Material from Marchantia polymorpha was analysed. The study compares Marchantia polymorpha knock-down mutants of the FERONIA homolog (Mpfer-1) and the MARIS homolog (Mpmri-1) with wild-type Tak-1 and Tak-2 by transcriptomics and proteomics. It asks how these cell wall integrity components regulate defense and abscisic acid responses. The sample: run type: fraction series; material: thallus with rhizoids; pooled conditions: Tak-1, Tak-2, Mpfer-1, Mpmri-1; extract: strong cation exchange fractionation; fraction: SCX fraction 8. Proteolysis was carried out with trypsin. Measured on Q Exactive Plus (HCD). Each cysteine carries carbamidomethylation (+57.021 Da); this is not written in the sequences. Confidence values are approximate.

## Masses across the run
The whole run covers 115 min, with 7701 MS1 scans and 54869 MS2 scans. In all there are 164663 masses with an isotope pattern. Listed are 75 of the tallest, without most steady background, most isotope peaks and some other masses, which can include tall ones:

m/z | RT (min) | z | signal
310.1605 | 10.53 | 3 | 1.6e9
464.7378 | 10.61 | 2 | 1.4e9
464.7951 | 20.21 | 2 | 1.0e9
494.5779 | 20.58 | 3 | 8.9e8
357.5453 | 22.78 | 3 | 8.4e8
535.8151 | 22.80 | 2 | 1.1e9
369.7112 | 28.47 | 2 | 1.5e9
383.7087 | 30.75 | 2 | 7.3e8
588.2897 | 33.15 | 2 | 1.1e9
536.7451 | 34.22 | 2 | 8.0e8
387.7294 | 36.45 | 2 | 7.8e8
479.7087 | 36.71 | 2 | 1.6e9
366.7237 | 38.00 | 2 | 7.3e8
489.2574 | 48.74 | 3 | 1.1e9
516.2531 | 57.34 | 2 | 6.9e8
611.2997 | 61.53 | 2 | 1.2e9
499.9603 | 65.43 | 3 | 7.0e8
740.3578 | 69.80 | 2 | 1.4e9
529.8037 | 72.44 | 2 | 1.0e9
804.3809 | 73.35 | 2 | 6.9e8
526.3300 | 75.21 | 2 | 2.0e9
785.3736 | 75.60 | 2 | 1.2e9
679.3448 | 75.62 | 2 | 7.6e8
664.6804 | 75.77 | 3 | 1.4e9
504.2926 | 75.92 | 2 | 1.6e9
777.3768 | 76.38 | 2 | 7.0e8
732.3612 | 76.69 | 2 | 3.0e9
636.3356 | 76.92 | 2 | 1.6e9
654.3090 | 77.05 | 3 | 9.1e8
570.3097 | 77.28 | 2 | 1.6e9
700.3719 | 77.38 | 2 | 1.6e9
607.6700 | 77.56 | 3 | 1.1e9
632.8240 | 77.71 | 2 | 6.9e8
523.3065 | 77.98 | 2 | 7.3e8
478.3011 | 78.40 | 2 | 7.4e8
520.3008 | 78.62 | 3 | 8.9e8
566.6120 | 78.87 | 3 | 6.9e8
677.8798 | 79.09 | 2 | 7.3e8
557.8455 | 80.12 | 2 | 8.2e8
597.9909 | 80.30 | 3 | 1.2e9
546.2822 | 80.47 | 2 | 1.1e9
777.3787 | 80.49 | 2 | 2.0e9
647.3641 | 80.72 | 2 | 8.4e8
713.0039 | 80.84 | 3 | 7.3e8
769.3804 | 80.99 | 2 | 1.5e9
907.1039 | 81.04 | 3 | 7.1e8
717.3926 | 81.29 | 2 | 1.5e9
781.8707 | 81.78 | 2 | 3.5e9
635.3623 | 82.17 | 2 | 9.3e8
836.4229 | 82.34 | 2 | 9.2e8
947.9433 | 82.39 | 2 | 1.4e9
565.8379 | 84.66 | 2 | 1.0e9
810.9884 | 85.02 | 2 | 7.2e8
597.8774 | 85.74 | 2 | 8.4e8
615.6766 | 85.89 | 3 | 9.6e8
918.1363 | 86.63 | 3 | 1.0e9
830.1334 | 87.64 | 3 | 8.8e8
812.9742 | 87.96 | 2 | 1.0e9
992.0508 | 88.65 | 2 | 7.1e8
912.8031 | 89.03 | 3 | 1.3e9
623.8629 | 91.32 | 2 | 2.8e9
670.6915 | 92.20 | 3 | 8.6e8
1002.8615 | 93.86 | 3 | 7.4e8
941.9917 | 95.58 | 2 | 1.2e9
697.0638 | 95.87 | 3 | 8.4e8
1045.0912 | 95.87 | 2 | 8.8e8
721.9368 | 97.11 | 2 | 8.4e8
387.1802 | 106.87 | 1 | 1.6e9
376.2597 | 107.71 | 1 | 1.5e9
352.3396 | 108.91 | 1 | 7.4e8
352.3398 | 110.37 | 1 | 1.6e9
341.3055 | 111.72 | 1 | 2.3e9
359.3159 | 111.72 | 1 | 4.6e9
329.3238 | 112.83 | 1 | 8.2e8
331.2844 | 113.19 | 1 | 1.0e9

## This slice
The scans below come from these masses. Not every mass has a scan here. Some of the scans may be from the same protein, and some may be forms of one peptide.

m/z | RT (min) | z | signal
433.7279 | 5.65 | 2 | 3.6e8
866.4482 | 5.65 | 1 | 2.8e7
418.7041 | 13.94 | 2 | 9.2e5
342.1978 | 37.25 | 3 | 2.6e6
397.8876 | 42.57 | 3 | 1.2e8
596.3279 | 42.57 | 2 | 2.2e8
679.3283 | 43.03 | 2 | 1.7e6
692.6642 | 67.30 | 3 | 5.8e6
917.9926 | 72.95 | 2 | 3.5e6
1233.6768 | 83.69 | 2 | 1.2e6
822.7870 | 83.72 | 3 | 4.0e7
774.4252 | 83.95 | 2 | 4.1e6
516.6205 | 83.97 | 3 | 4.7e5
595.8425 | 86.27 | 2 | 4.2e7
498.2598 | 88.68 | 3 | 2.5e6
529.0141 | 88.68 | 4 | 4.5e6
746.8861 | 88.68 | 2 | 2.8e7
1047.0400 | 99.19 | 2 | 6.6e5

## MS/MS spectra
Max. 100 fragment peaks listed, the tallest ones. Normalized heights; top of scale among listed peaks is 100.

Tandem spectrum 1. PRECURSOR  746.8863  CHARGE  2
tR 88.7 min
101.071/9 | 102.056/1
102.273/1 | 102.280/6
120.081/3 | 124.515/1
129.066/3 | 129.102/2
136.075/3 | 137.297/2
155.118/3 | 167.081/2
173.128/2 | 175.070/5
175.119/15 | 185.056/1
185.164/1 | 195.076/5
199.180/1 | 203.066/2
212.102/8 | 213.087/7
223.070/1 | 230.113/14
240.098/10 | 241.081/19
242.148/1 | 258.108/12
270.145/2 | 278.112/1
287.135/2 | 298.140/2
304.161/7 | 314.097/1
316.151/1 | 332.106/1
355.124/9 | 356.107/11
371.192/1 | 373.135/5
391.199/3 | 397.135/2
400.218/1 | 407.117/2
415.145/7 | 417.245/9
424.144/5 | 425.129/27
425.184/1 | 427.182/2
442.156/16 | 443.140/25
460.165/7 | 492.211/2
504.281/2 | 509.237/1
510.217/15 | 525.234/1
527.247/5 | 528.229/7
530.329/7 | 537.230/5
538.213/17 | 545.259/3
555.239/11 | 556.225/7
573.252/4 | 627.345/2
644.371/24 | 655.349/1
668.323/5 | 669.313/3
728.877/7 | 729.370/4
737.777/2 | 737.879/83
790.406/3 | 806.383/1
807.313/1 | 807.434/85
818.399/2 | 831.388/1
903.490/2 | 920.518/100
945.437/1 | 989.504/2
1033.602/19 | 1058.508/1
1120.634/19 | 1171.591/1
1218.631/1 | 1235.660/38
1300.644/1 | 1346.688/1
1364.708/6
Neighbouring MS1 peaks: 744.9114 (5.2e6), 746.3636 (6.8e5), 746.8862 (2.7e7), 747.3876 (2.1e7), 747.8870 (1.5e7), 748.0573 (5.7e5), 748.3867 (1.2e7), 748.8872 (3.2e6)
Annotation: a1+ (101.071), imm(E) (102.056), imm(Y) (136.075), internal DS-CO (175.070), y1+ (175.119), internal DS-H2O (185.056), internal DS (203.066), a2+ (230.113), b2-H2O+ (240.098), b2-NH3+ (241.081), b2+ (258.108), internal YN (278.112), y2-NH3+ (287.135), internal DSI-H2O (298.140), y2+ (304.161), internal EDS-H2O (314.097), internal DSI (316.151), internal EDS (332.106), b3-H2O+ (355.124), b3-NH3+ (356.107), b3+ (373.135), internal IYN (391.199), y3-NH3+ (400.218), y3+ (417.245), b4-H2O+ (442.156), b4-NH3+ (443.140), b4+ (460.165), internal IIYN (504.281), y4+ (530.329), a5+ (545.259), b5-H2O+ (555.239), b5-NH3+ (556.225), b5+ (573.252), y5-NH3+ (627.345), y5+ (644.371), b6-H2O+ (668.323), b6-NH3+ (669.313), precursor-H2O++ (737.879), y6-NH3+ (790.406), y6+ (807.434), b7-H2O+ (831.388), y7-NH3+ (903.490), y7+ (920.518), b8-H2O+ (945.437), y8+ (1033.602), b9-H2O+ (1058.508), y9+ (1120.634), b10-H2O+ (1171.591), y10-NH3+ (1218.631), y10+ (1235.660), b11-H2O+ (1300.644), y11-H2O+ (1346.688), y11+ (1364.708)
Likeliest peptide: QEDSIIYNLLER (confidence 0.99)

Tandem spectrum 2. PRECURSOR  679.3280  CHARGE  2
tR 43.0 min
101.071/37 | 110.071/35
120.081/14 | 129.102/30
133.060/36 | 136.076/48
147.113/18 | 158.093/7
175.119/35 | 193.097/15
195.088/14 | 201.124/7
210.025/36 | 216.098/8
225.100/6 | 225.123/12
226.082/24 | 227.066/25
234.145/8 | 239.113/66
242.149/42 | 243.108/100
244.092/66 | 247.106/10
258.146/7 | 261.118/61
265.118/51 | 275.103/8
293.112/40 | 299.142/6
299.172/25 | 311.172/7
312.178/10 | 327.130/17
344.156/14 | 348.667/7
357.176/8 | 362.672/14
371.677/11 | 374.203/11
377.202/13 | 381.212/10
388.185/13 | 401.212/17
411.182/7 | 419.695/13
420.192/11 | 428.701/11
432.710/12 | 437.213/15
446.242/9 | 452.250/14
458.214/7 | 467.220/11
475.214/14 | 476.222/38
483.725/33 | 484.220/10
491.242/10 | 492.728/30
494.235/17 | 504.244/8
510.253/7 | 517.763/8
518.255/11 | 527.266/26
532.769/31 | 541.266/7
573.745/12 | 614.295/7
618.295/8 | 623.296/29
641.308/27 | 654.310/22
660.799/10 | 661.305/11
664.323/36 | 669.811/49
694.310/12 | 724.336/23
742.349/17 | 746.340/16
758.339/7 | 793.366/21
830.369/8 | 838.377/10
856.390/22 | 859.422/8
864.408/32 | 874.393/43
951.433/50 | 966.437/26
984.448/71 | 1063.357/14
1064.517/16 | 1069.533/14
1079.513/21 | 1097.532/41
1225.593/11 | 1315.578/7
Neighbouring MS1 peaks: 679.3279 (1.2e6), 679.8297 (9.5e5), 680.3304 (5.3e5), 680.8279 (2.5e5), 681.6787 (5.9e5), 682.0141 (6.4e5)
Annotation: imm(Q) (101.071), imm(H) (110.071), imm(F) (120.081), y1+ (133.060), b2+ (239.113), y2-H2O+ (243.108), y2-NH3+ (244.092), y2+ (261.118), internal TNQ (344.156), y3-NH3+ (357.176), b7-H2O++ (362.672), b7++ (371.677), y3+ (374.203), b8-H2O++ (419.695), b8++ (428.701), b5-H2O+ (476.222), b9-H2O++ (483.725), b9-NH3++ (484.220), b9++ (492.728), b5+ (494.235), internal PGTFT (504.244), b6-H2O+ (623.296), b6+ (641.308), b7-H2O+ (724.336), b7+ (742.349), b8-H2O+ (838.377), b8+ (856.390), b9-H2O+ (966.437), b9+ (984.448), a10+ (1069.533), b10-H2O+ (1079.513), b10+ (1097.532), b11+ (1225.593)
Likeliest peptide: HTPGTFTNQLQN (confidence 0.99)

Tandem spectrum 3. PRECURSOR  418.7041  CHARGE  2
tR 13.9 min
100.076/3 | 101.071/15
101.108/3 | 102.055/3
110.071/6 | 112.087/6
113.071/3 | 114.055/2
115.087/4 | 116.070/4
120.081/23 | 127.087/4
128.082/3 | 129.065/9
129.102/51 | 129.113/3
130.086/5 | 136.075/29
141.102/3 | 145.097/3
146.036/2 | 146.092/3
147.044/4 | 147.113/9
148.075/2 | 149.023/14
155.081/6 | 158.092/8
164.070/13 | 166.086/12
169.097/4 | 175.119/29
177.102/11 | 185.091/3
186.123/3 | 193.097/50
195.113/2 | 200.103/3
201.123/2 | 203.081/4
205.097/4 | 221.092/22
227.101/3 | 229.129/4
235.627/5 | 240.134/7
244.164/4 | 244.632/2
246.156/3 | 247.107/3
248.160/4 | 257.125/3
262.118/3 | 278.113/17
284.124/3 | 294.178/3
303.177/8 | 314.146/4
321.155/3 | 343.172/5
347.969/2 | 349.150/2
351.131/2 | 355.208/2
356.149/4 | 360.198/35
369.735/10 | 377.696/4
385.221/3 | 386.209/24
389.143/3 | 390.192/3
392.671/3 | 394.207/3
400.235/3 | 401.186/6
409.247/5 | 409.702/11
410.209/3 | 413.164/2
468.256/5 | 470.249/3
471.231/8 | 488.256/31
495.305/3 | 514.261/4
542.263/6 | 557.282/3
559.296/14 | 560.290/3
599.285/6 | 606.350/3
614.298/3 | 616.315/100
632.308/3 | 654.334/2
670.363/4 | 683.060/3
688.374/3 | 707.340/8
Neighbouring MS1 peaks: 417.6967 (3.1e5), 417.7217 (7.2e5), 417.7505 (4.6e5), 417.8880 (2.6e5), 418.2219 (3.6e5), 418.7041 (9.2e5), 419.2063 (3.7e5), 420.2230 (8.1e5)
Annotation: no ion series assigned
Likeliest peptide: none found

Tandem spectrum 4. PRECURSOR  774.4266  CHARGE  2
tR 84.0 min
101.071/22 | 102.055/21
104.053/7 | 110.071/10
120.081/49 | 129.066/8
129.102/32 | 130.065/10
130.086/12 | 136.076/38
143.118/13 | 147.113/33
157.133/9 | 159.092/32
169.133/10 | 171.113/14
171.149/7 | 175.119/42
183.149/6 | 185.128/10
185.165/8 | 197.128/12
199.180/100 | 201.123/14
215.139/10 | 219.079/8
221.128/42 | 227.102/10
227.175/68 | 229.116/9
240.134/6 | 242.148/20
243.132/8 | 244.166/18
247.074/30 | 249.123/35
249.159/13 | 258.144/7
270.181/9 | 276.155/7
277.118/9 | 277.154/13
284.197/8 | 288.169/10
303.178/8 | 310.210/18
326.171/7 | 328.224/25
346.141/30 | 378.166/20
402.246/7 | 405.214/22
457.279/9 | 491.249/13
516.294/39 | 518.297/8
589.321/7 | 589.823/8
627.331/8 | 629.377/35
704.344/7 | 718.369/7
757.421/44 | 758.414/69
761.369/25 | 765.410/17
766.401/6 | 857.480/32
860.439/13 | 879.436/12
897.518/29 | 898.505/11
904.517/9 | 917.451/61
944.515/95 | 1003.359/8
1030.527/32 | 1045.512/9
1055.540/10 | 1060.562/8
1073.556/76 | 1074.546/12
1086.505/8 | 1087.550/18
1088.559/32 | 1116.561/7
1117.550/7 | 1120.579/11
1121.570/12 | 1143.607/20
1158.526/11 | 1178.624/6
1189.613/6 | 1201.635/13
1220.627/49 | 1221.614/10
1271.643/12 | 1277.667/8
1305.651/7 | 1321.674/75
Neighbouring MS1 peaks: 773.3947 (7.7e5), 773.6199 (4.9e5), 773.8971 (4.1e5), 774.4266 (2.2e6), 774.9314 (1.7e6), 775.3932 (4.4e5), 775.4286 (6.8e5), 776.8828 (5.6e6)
Annotation: imm(Q) (101.071), imm(E) (102.055), imm(F) (120.081), y1+ (175.119), internal IT-H2O (197.128), a2+ (199.180), internal VE-CO (201.123), internal IT (215.139), internal TF-CO (221.128), b2+ (227.175), internal VE (229.116), internal EL (243.132), internal TF (249.123), internal FE (277.118), y2+ (303.178), b3-H2O+ (310.210), b3+ (328.224), internal TFE (378.166), y3+ (402.246), b4-H2O+ (457.279), internal ITFE (491.249), y4+ (516.294), y5+ (629.377), y6+ (758.414), y7+ (857.480), y8+ (944.515), y9-H2O+ (1055.540), y9+ (1073.556), y10+ (1220.627), y11+ (1321.674)
Likeliest peptide: LITFESVELNVQR (confidence 0.99)

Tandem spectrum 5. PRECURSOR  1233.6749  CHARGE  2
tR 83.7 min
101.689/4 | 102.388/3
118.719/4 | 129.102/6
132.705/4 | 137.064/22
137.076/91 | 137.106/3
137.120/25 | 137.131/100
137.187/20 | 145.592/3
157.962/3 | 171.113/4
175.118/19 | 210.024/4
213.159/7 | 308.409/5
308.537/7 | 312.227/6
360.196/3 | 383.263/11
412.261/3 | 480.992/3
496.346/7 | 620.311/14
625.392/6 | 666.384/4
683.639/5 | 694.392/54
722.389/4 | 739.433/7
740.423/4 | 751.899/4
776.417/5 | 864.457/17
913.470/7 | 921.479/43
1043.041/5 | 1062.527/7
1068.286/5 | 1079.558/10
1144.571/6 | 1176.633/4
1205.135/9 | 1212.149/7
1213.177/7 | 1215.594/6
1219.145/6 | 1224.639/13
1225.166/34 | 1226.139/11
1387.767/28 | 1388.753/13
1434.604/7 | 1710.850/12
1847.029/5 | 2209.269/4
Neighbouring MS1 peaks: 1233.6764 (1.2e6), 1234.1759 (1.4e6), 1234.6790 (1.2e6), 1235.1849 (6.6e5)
Annotation: y1+ (175.118), b2+ (213.159), b3+ (312.227), y3+ (360.196), b4+ (383.263), b5+ (496.346), y5+ (620.311), b6+ (625.392), y12++ (694.392), b7+ (739.433), y13++ (751.899), y6+ (776.417), y15++ (864.457), y16++ (921.479), y9+ (1062.527), b10+ (1079.558), y10-NH3+ (1144.571), precursor-NH3++ (1225.166), y12+ (1387.767), b17+ (1847.029)
Likeliest peptide: VIVAIENPQDIIVQSARPYGQR (confidence 0.99)

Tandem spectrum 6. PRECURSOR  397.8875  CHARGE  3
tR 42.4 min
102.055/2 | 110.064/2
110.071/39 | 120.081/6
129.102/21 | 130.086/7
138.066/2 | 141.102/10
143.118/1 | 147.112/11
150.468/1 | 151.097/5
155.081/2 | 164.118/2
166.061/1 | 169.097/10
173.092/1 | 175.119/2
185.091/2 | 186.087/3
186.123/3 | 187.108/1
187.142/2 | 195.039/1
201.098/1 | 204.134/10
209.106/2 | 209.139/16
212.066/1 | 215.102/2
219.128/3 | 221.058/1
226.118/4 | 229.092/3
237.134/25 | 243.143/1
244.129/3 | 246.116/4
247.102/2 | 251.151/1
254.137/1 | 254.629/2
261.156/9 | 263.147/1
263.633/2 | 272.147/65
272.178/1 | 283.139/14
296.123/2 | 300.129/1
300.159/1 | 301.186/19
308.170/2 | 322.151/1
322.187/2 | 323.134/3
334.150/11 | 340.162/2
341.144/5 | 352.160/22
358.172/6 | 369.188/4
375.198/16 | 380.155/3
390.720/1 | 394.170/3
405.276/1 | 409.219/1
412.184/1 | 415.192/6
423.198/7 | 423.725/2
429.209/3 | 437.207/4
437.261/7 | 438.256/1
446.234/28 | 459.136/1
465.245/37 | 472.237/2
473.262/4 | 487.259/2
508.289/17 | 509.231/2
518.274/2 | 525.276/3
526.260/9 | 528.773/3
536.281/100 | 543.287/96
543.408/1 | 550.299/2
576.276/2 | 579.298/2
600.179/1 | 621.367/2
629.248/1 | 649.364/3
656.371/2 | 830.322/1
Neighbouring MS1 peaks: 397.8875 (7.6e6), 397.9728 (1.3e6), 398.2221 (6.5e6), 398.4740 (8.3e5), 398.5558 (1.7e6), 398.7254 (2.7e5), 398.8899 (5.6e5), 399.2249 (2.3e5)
Annotation: b2-H2O++ (110.064), imm(H) (110.071), y1-H2O+ (129.102), y1-NH3+ (130.086), internal PA-CO (141.102), y1+ (147.112), internal PA (169.097), internal AN (186.087), internal VD-CO (187.108), internal NN-CO (201.098), a2+ (209.139), internal VD (215.102), internal NN (229.092), b2+ (237.134), y2-H2O+ (243.143), y2-NH3+ (244.129), y2+ (261.156), y5-NH3++ (263.633), y5++ (272.147), internal PAN (283.139), internal ANN (300.129), b3-H2O+ (334.150), b3+ (352.160), y3-NH3+ (358.172), y3+ (375.198), y4-NH3+ (429.209), y4+ (446.234), b4+ (465.245), a5+ (508.289), b5-H2O+ (518.274), y5-NH3+ (526.260), b5+ (536.281), y5+ (543.287), a6+ (621.367), b6+ (649.364), y6+ (656.371)
Likeliest peptide: HVDIAIPANNK (confidence 0.99)

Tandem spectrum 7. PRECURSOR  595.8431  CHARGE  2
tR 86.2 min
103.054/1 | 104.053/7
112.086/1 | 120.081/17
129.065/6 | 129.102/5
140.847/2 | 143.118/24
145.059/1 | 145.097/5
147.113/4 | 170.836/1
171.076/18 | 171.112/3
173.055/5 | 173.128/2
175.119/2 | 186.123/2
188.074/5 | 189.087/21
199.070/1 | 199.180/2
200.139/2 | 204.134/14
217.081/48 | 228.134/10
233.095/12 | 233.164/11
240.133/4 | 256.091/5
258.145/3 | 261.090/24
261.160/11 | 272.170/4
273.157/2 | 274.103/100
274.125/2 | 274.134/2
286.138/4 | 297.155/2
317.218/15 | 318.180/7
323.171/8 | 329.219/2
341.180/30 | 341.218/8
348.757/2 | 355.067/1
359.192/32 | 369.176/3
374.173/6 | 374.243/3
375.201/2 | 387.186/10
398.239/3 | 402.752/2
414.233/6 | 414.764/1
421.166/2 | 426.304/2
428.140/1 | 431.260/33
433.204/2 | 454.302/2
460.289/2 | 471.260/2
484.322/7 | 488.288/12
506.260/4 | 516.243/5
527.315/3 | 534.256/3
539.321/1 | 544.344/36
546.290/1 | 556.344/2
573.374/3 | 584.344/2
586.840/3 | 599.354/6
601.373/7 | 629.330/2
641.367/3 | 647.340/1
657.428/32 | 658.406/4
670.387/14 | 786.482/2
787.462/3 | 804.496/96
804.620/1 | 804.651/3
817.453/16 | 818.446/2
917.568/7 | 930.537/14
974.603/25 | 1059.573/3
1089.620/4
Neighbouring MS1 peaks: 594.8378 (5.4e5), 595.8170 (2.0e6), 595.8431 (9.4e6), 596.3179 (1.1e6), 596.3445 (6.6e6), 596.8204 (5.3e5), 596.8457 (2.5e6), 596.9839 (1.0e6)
Annotation: imm(F) (120.081), y1-H2O+ (129.102), internal GI-CO (143.118), internal DG-CO (145.059), y1+ (147.113), internal GI (171.112), internal DG (173.055), y2-H2O+ (186.123), a2+ (189.087), b2-H2O+ (199.070), internal IN-CO (200.139), y2+ (204.134), b2+ (217.081), internal IN (228.134), internal IF-CO (233.164), b3-H2O+ (256.091), internal IF (261.160), b3+ (274.103), internal DGI (286.138), y3+ (317.218), internal GIF (318.180), y6++ (329.219), internal IIN (341.218), a4+ (359.192), b4-H2O+ (369.176), internal IFI (374.243), b4+ (387.186), internal INLG (398.239), y7++ (402.752), y4-NH3+ (414.233), y4+ (431.260), internal DGIF (433.204), internal IINL (454.302), internal FIIN (488.288), a5+ (506.260), b5-H2O+ (516.243), y5-NH3+ (527.315), b5+ (534.256), y5+ (544.344), precursor-H2O++ (586.840), b6-H2O+ (629.330), b6+ (647.340), y6+ (657.428), y7-NH3+ (787.462), y7+ (804.496), y9+ (974.603), y10+ (1089.620)
Likeliest peptide: TDGIFIINLGK (confidence 0.99)

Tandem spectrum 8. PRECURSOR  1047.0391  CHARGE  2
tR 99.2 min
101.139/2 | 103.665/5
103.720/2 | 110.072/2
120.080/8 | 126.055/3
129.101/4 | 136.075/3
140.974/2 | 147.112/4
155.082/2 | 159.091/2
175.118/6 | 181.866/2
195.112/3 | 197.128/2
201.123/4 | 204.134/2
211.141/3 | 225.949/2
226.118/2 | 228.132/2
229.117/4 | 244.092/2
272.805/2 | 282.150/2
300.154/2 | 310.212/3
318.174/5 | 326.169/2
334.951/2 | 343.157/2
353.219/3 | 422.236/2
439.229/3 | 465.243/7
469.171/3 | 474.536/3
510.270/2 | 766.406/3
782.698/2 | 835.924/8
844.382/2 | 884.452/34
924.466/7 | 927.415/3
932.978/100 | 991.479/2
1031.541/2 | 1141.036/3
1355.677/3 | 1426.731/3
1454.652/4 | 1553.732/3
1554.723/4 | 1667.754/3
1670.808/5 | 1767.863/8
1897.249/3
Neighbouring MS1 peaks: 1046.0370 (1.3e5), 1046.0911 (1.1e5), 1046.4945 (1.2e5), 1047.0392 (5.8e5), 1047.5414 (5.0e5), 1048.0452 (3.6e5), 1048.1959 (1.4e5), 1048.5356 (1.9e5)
Annotation: imm(F) (120.080), y1-H2O+ (129.101), y1+ (147.112), internal PP (195.112), a2+ (201.123), y2+ (204.134), internal LP (211.141), b2+ (229.117), y3+ (318.174), b3+ (326.169), internal PPPF (439.229), y4+ (465.243), internal PPPFA (510.270), y7+ (766.406), y15++ (835.924), y16++ (884.452), y17-NH3++ (924.466), y17++ (932.978), y12+ (1355.677), y13+ (1426.731)
Likeliest peptide: DLPPPFANFNTLSTLFNGK (confidence 0.99)

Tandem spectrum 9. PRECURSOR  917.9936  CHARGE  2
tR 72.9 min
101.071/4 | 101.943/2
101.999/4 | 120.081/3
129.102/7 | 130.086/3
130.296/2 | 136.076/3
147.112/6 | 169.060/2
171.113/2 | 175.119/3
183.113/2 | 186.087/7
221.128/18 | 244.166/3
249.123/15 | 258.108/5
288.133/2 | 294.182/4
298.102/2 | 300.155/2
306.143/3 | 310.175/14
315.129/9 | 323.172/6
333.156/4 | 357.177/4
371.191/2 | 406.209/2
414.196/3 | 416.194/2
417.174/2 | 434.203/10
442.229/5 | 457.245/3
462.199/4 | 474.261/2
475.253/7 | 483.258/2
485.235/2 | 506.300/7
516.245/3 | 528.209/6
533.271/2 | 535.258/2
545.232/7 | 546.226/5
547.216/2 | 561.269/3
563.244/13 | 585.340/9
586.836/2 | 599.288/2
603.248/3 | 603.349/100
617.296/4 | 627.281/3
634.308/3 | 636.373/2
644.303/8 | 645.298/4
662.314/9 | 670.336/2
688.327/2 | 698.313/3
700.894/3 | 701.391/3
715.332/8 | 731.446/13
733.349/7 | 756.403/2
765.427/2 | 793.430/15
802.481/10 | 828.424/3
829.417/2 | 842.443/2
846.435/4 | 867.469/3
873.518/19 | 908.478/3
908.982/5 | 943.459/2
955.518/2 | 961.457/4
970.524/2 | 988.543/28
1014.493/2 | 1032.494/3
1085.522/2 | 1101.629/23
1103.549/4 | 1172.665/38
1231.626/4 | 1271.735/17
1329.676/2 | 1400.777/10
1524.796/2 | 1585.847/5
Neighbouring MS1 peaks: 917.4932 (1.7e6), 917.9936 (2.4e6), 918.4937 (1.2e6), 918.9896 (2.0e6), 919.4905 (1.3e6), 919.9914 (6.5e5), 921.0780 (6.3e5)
Annotation: imm(Q) (101.071), imm(F) (120.081), y1-H2O+ (129.102), y1-NH3+ (130.086), imm(Y) (136.076), y1+ (147.112), internal VA (171.113), internal GQ (186.087), a2+ (221.128), b2+ (249.123), internal QE (258.108), b3-H2O+ (288.133), internal PPV (294.182), internal EVA (300.155), b3+ (306.143), y2+ (310.175), internal GQE (315.129), internal FGQ (333.156), internal QEV (357.177), internal ALDA (371.191), a4+ (406.209), internal GQEV (414.196), b4-H2O+ (416.194), b4-NH3+ (417.174), b4+ (434.203), internal PPVY (457.245), internal FGQE (462.199), y4+ (506.300), b5-H2O+ (545.232), b5+ (563.244), y11++ (586.836), y5+ (603.349), y12++ (636.373), b6-H2O+ (644.303), b6+ (662.314), y13++ (700.894), y13++ iso1 (701.391), b7-H2O+ (715.332), y6+ (731.446), b7+ (733.349), y14-NH3++ (756.403), y15++ (793.430), y7+ (802.481), b8-H2O+ (828.424), b8+ (846.435), y8+ (873.518), precursor-H2O++ (908.478), precursor-NH3++ (908.982), b9-H2O+ (943.459), b9+ (961.457), y9-H2O+ (970.524), y9+ (988.543), b10-H2O+ (1014.493), b10+ (1032.494), b11-H2O+ (1085.522), y10+ (1101.629), y11+ (1172.665), b12+ (1231.626), y12+ (1271.735), y13+ (1400.777), b15+ (1524.796), y15+ (1585.847)
Likeliest peptide: TFGQEVALDAAKPPVYK selected as M+1 (confidence 0.99)

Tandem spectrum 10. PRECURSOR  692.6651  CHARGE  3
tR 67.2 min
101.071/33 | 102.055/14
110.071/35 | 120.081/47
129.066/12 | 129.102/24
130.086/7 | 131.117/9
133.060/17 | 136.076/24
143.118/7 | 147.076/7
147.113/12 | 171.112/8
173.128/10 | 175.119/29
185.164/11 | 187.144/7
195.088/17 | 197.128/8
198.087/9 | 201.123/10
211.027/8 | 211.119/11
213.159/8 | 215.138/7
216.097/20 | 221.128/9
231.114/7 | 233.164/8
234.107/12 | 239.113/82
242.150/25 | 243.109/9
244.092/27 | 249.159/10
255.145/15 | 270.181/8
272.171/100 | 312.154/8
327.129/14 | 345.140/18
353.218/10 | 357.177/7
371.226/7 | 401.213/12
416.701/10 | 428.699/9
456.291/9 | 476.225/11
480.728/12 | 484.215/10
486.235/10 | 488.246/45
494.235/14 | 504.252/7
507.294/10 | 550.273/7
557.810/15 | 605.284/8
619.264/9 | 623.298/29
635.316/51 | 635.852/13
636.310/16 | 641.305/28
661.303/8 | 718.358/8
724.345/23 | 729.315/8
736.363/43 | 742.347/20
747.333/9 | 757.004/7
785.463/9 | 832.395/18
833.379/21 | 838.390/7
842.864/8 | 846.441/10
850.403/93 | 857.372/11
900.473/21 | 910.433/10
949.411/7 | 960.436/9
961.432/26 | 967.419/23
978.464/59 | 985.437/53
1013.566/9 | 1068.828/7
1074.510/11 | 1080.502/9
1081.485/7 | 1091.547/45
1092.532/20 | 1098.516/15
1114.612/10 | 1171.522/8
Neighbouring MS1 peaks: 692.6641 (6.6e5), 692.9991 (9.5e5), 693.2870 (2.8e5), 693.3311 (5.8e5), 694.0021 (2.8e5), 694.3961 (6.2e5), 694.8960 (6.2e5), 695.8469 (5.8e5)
Relative to scan 2, this peptide measures about 718.33 Da heavier. The peaks in common include scan 2's b2+, b5+, b6+ and b7+.
Annotation: imm(Q) (101.071), imm(E) (102.055), imm(H) (110.071), imm(F) (120.081), y1+ (175.119), internal NT-H2O (198.087), a2+ (211.119), internal NT (216.097), b2+ (239.113), internal QL (242.150), internal QN (243.109), internal N[Deamidated]Q (244.092), y2-NH3+ (255.145), y2+ (272.171), b6-H2O++ (312.154), internal TN[Deamidated]Q-H2O (327.129), internal TN[Deamidated]Q (345.140), internal N[Deamidated]QL (357.177), y3+ (401.213), y7-H2O++ (416.701), b5-H2O+ (476.225), y8-H2O++ (480.728), b9-H2O++ (484.215), y4+ (488.246), b5+ (494.235), b11-NH3++ (605.284), b6-H2O+ (623.298), y5+ (635.316), b6+ (641.305), b7-H2O+ (724.345), y6+ (736.363), b7+ (742.347), y7-H2O+ (832.395), y7-NH3+ (833.379), b15++ (838.390), y7+ (850.403), b8+ (857.372), y16-H2O++ (910.433), y8-NH3+ (961.432), b9-H2O+ (967.419), y8+ (978.464), b9+ (985.437), y9-NH3+ (1074.510), b10-H2O+ (1080.502), b10-NH3+ (1081.485), y9+ (1091.547), b10+ (1098.516)
Likeliest peptide: HTPGTFTN[Deamidated]QLQNTFSEPR (confidence 0.80) / HTPGTFTNQ[Deamidated]LQNTFSEPR (confidence 0.20)
Too few site-determining ions to place the modification firmly.

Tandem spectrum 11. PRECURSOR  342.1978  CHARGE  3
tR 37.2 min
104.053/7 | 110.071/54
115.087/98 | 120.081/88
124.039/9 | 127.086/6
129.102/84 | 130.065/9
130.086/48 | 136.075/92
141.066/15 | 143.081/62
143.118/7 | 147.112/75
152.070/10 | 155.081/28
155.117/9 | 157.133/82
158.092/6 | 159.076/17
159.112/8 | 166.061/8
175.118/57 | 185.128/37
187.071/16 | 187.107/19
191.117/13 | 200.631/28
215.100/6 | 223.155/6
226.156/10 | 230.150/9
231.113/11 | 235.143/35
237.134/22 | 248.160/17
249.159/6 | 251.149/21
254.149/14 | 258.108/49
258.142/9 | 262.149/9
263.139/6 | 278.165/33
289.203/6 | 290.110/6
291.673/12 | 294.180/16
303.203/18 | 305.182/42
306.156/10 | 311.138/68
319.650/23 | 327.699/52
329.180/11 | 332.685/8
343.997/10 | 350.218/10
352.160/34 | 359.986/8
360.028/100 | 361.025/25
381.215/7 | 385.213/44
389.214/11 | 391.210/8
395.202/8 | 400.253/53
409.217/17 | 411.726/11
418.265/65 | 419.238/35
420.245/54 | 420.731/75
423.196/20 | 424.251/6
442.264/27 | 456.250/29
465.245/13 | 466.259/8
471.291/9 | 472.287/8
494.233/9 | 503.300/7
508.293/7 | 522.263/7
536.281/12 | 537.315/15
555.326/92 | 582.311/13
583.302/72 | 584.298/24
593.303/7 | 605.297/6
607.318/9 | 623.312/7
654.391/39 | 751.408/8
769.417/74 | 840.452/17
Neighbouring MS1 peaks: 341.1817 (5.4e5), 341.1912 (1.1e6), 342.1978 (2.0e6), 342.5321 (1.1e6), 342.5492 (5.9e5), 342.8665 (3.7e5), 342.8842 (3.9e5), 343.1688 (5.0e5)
Annotation: imm(H) (110.071), y1-H2O+ (129.102), y1-NH3+ (130.086), y1+ (147.112), a2+ (157.133), b2+ (185.128), y4-H2O++ (200.631), y2-H2O+ (230.150), y2+ (248.160), internal AAD (258.108), y5++ (278.165), y3+ (305.182), y6++ (327.699), internal VHL (350.218), internal DVH (352.160), y7++ (385.213), b8++ (389.214), y4-H2O+ (400.253), internal HLGT (409.217), y8-H2O++ (411.726), y4+ (418.265), y8++ (420.731), internal ADVH (423.196), y9++ (456.250), internal DVHL (465.245), y5-H2O+ (537.315), y5+ (555.326), b6+ (607.318), y6+ (654.391), y7-H2O+ (751.408), y7+ (769.417), y8+ (840.452)
Likeliest peptide: LAADVHLGTK (confidence 0.99)

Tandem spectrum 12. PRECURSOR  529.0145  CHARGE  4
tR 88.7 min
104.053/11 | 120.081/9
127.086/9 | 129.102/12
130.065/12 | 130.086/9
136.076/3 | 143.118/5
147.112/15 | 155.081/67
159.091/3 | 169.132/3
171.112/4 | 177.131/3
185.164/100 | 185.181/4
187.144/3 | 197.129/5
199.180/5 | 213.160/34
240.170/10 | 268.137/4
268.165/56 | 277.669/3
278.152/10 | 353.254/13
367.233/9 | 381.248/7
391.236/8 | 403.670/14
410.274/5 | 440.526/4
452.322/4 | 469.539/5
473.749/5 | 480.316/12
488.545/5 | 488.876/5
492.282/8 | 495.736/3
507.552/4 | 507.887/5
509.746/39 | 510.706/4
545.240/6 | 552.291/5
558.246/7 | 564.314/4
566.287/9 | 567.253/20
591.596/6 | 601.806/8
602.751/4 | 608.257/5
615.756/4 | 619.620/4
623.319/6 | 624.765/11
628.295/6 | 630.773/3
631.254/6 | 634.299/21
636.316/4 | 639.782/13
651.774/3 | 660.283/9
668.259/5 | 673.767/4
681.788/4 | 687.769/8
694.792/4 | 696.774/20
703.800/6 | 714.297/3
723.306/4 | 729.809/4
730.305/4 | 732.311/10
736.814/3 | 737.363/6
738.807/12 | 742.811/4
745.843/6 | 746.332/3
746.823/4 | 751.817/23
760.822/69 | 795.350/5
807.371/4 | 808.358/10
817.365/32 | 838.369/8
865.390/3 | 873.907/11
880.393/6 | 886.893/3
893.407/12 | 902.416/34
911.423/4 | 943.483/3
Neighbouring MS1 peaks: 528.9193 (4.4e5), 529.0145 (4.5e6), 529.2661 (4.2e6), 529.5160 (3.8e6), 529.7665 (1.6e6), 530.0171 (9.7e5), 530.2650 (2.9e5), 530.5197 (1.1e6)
Annotation: no ion series assigned
Likeliest peptide: unidentified

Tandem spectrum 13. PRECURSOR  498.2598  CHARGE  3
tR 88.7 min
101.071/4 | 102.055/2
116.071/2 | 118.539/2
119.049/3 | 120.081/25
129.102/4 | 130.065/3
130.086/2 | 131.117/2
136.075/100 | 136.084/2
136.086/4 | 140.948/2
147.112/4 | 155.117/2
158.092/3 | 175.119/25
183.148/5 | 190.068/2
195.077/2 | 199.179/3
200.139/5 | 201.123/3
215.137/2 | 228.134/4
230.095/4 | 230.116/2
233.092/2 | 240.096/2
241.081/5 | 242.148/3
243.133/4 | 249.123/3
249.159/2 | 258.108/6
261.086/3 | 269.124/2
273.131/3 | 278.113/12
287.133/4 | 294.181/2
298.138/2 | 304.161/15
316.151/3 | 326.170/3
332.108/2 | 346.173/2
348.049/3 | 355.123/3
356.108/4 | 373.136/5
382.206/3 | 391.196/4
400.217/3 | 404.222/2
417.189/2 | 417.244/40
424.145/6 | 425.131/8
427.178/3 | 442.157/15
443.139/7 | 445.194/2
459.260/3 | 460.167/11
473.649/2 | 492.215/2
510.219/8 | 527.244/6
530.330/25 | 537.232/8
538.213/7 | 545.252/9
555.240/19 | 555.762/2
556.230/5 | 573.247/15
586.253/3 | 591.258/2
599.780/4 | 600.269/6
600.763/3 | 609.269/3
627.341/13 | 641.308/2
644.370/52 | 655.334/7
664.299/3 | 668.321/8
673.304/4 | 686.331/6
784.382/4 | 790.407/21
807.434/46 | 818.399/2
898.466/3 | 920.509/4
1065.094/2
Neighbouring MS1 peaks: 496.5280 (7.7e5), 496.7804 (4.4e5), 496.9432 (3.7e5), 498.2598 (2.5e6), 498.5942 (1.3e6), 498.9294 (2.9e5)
The same neutral mass as scan 1, at another charge and at about the same time. Shared peaks include that scan's b5+, y1+, y2+, y3+, y4+, y5+, y6+ and y7+.
Annotation: a1+ (101.071), imm(E) (102.055), imm(Y) (136.075), y1-NH3+ (158.092), y1+ (175.119), internal NL-CO (200.139), internal SI (201.123), internal LE-CO (215.137), internal NL (228.134), a2+ (230.116), b2-H2O+ (240.096), b2-NH3+ (241.081), internal LE (243.133), b2+ (258.108), internal YN (278.113), y2-NH3+ (287.133), internal DSI-H2O (298.138), y2+ (304.161), internal DSI (316.151), internal EDS (332.108), b3-H2O+ (355.123), b3-NH3+ (356.108), b3+ (373.136), internal IYN (391.196), y3-NH3+ (400.217), y6++ (404.222), y3+ (417.244), b4-H2O+ (442.157), b4-NH3+ (443.139), internal EDSI (445.194), b4+ (460.167), y4+ (530.330), a5+ (545.252), b5-H2O+ (555.240), b5-NH3+ (556.230), b5+ (573.247), y5-NH3+ (627.341), y5+ (644.370), b6-H2O+ (668.321), b6+ (686.331), y6-NH3+ (790.407), y6+ (807.434), y7+ (920.509)
Likeliest peptide: QEDSIIYNLLER (confidence 0.99)

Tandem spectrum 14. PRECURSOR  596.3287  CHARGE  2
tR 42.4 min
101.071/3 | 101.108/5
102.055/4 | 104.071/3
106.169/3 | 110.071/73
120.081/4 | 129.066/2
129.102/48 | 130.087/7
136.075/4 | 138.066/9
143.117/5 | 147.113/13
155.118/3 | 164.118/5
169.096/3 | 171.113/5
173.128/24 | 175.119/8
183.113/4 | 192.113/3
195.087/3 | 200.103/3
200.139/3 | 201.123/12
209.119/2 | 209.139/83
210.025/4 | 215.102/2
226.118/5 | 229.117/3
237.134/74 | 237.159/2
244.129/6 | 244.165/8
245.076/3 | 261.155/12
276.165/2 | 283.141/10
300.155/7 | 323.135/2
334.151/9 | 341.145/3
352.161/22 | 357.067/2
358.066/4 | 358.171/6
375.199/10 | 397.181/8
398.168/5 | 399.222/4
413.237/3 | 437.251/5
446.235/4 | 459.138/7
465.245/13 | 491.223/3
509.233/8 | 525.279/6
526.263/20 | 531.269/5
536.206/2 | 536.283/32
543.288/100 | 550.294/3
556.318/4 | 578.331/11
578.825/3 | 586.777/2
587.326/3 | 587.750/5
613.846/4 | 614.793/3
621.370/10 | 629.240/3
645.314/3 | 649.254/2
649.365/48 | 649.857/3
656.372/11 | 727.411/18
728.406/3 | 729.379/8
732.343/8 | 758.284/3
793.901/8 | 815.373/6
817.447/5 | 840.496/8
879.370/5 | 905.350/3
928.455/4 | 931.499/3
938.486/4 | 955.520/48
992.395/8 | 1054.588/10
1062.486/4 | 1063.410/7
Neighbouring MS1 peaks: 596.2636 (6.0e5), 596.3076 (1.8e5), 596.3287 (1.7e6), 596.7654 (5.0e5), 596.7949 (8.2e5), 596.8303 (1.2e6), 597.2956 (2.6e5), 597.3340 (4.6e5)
The same neutral mass as scan 6, in a different charge state and at about the same time. Shared peaks include scan 6's b5+, b6+, y1+, y2+, y3+, y4+, y5+ and y6+.
Annotation: imm(K) (101.108), imm(H) (110.071), y1-H2O+ (129.102), y1-NH3+ (130.087), y1+ (147.113), internal PA (169.096), internal DI-CO (201.123), a2+ (209.139), internal VD (215.102), internal DI (229.117), b2+ (237.134), y2-NH3+ (244.129), y2+ (261.155), internal PAN (283.141), internal DIA (300.155), b3-H2O+ (334.151), b3+ (352.161), y3-NH3+ (358.171), y3+ (375.199), internal PANN (397.181), internal VDIA (399.222), internal DIAI (413.237), a4+ (437.251), y4+ (446.235), b4+ (465.245), y5-NH3+ (526.263), b5+ (536.283), y5+ (543.288), precursor-H2O++ (587.326), a6+ (621.370), b6+ (649.365), y6+ (656.372), y7+ (727.411), b7-H2O+ (728.406), y8+ (840.496), b9+ (931.499), y9-NH3+ (938.486), y9+ (955.520), y10+ (1054.588)
Likeliest peptide: HVDIAIPANNK (confidence 0.99)

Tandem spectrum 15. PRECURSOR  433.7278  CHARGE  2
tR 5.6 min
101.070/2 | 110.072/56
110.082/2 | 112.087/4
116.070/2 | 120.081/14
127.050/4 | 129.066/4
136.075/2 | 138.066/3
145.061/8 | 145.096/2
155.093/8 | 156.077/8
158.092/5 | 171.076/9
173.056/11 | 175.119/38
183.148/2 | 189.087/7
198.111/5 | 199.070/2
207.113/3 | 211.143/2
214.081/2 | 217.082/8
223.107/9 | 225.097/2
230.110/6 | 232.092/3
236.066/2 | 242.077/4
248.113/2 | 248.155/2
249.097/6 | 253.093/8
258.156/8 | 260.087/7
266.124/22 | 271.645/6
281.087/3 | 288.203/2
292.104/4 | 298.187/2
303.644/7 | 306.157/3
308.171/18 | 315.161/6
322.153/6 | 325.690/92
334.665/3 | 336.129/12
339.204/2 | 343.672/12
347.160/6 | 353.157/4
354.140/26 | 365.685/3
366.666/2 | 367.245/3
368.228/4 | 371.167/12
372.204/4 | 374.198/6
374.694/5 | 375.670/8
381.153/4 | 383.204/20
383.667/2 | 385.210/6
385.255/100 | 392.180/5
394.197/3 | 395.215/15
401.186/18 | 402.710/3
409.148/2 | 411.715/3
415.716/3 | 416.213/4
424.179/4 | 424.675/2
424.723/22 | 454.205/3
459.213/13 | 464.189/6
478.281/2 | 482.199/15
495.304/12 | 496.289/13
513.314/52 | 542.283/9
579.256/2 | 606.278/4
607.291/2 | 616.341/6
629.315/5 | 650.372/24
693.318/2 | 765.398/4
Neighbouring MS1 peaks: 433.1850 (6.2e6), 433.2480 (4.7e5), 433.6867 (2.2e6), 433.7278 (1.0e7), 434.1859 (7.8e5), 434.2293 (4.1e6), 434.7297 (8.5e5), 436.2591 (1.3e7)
Annotation: imm(Q) (101.070), imm(H) (110.072), imm(R-NH3) (112.087), y1-NH3+ (158.092), y1+ (175.119), internal PI-CO (183.148), a2+ (189.087), b2-H2O+ (199.070), internal PI (211.143), b2+ (217.082), internal DH-CO (225.097), internal DH (253.093), internal HQ (266.124), y2+ (288.203), y5++ (325.690), b3-H2O+ (336.129), internal QPI (339.204), b3+ (354.140), y3-H2O+ (367.245), y3-NH3+ (368.228), y6-H2O++ (374.198), y6-NH3++ (374.694), internal DHQ (381.153), y6++ (383.204), y3+ (385.255), precursor-H2O++ (424.723), a4+ (454.205), b4-H2O+ (464.189), b4+ (482.199), y4-H2O+ (495.304), y4-NH3+ (496.289), y4+ (513.314), b5+ (579.256), y5+ (650.372), y6+ (765.398)
Likeliest peptide: TDHQPIR (confidence 0.99)
Further peaks fit a co-eluting peptide: DGSFHM[Oxidation]R (2+, m/z 433.18): b2+ (173.056), b3+ (260.087), y2+ (322.153), y3+ (459.213), y4+ (606.278), y5+ (693.318)

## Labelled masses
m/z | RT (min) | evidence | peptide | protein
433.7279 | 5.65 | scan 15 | TDHQPIR | Small ribosomal subunit protein uS2 (A0A176VH07)
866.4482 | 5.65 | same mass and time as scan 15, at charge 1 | TDHQPIR | Small ribosomal subunit protein uS2 (A0A176VH07)
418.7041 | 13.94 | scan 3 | unknown | -
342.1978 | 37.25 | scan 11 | LAADVHLGTK | Small ribosomal subunit protein uS2 (A0A176VH07)
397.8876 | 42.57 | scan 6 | HVDIAIPANNK | Small ribosomal subunit protein uS2 (A0A176VH07)
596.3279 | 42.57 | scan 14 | HVDIAIPANNK | Small ribosomal subunit protein uS2 (A0A176VH07)
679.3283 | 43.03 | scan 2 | HTPGTFTNQLQN | Small ribosomal subunit protein uS2 (A0A176VH07)
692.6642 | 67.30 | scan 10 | HTPGTFTN[Deamidated]QLQNTFSEPR (site uncertain) | Small ribosomal subunit protein uS2 (A0A176VH07)
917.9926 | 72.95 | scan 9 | TFGQEVALDAAKPPVYK selected as M+1 | chorismate mutase (A0A176W841)
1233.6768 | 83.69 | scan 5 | VIVAIENPQDIIVQSARPYGQR | Small ribosomal subunit protein uS2 (A0A176VH07)
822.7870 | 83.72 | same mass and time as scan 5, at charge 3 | VIVAIENPQDIIVQSARPYGQR | Small ribosomal subunit protein uS2 (A0A176VH07)
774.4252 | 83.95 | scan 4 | LITFESVELNVQR | chorismate mutase (A0A176W841)
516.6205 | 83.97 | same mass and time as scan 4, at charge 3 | LITFESVELNVQR | chorismate mutase (A0A176W841)
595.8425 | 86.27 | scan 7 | TDGIFIINLGK | Small ribosomal subunit protein uS2 (A0A176VH07)
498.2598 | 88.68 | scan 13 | QEDSIIYNLLER | chorismate mutase (A0A176W841)
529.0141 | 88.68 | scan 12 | unknown | -
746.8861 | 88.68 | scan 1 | QEDSIIYNLLER | chorismate mutase (A0A176W841)
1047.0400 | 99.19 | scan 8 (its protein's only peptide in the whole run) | DLPPPFANFNTLSTLFNGK | Peroxidase (A0A176VTX6) (rests on one peptide)

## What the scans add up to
- Scans 1, 4, 9 and 13: 3 peptides of chorismate mutase (AXG93_2490s1160, A0A176W841). These scans cover residues 107-118, 272-284 and 292-308 of its 340 residues.
- Scans 2, 5, 6, 7, 10, 11, 14 and 15: 7 peptides of Small ribosomal subunit protein uS2 (AXG93_4751s1100, A0A176VH07). These scans cover residues 14-23, 38-48, 59-80, 98-115, 124-130 and 151-161 of its 308 residues.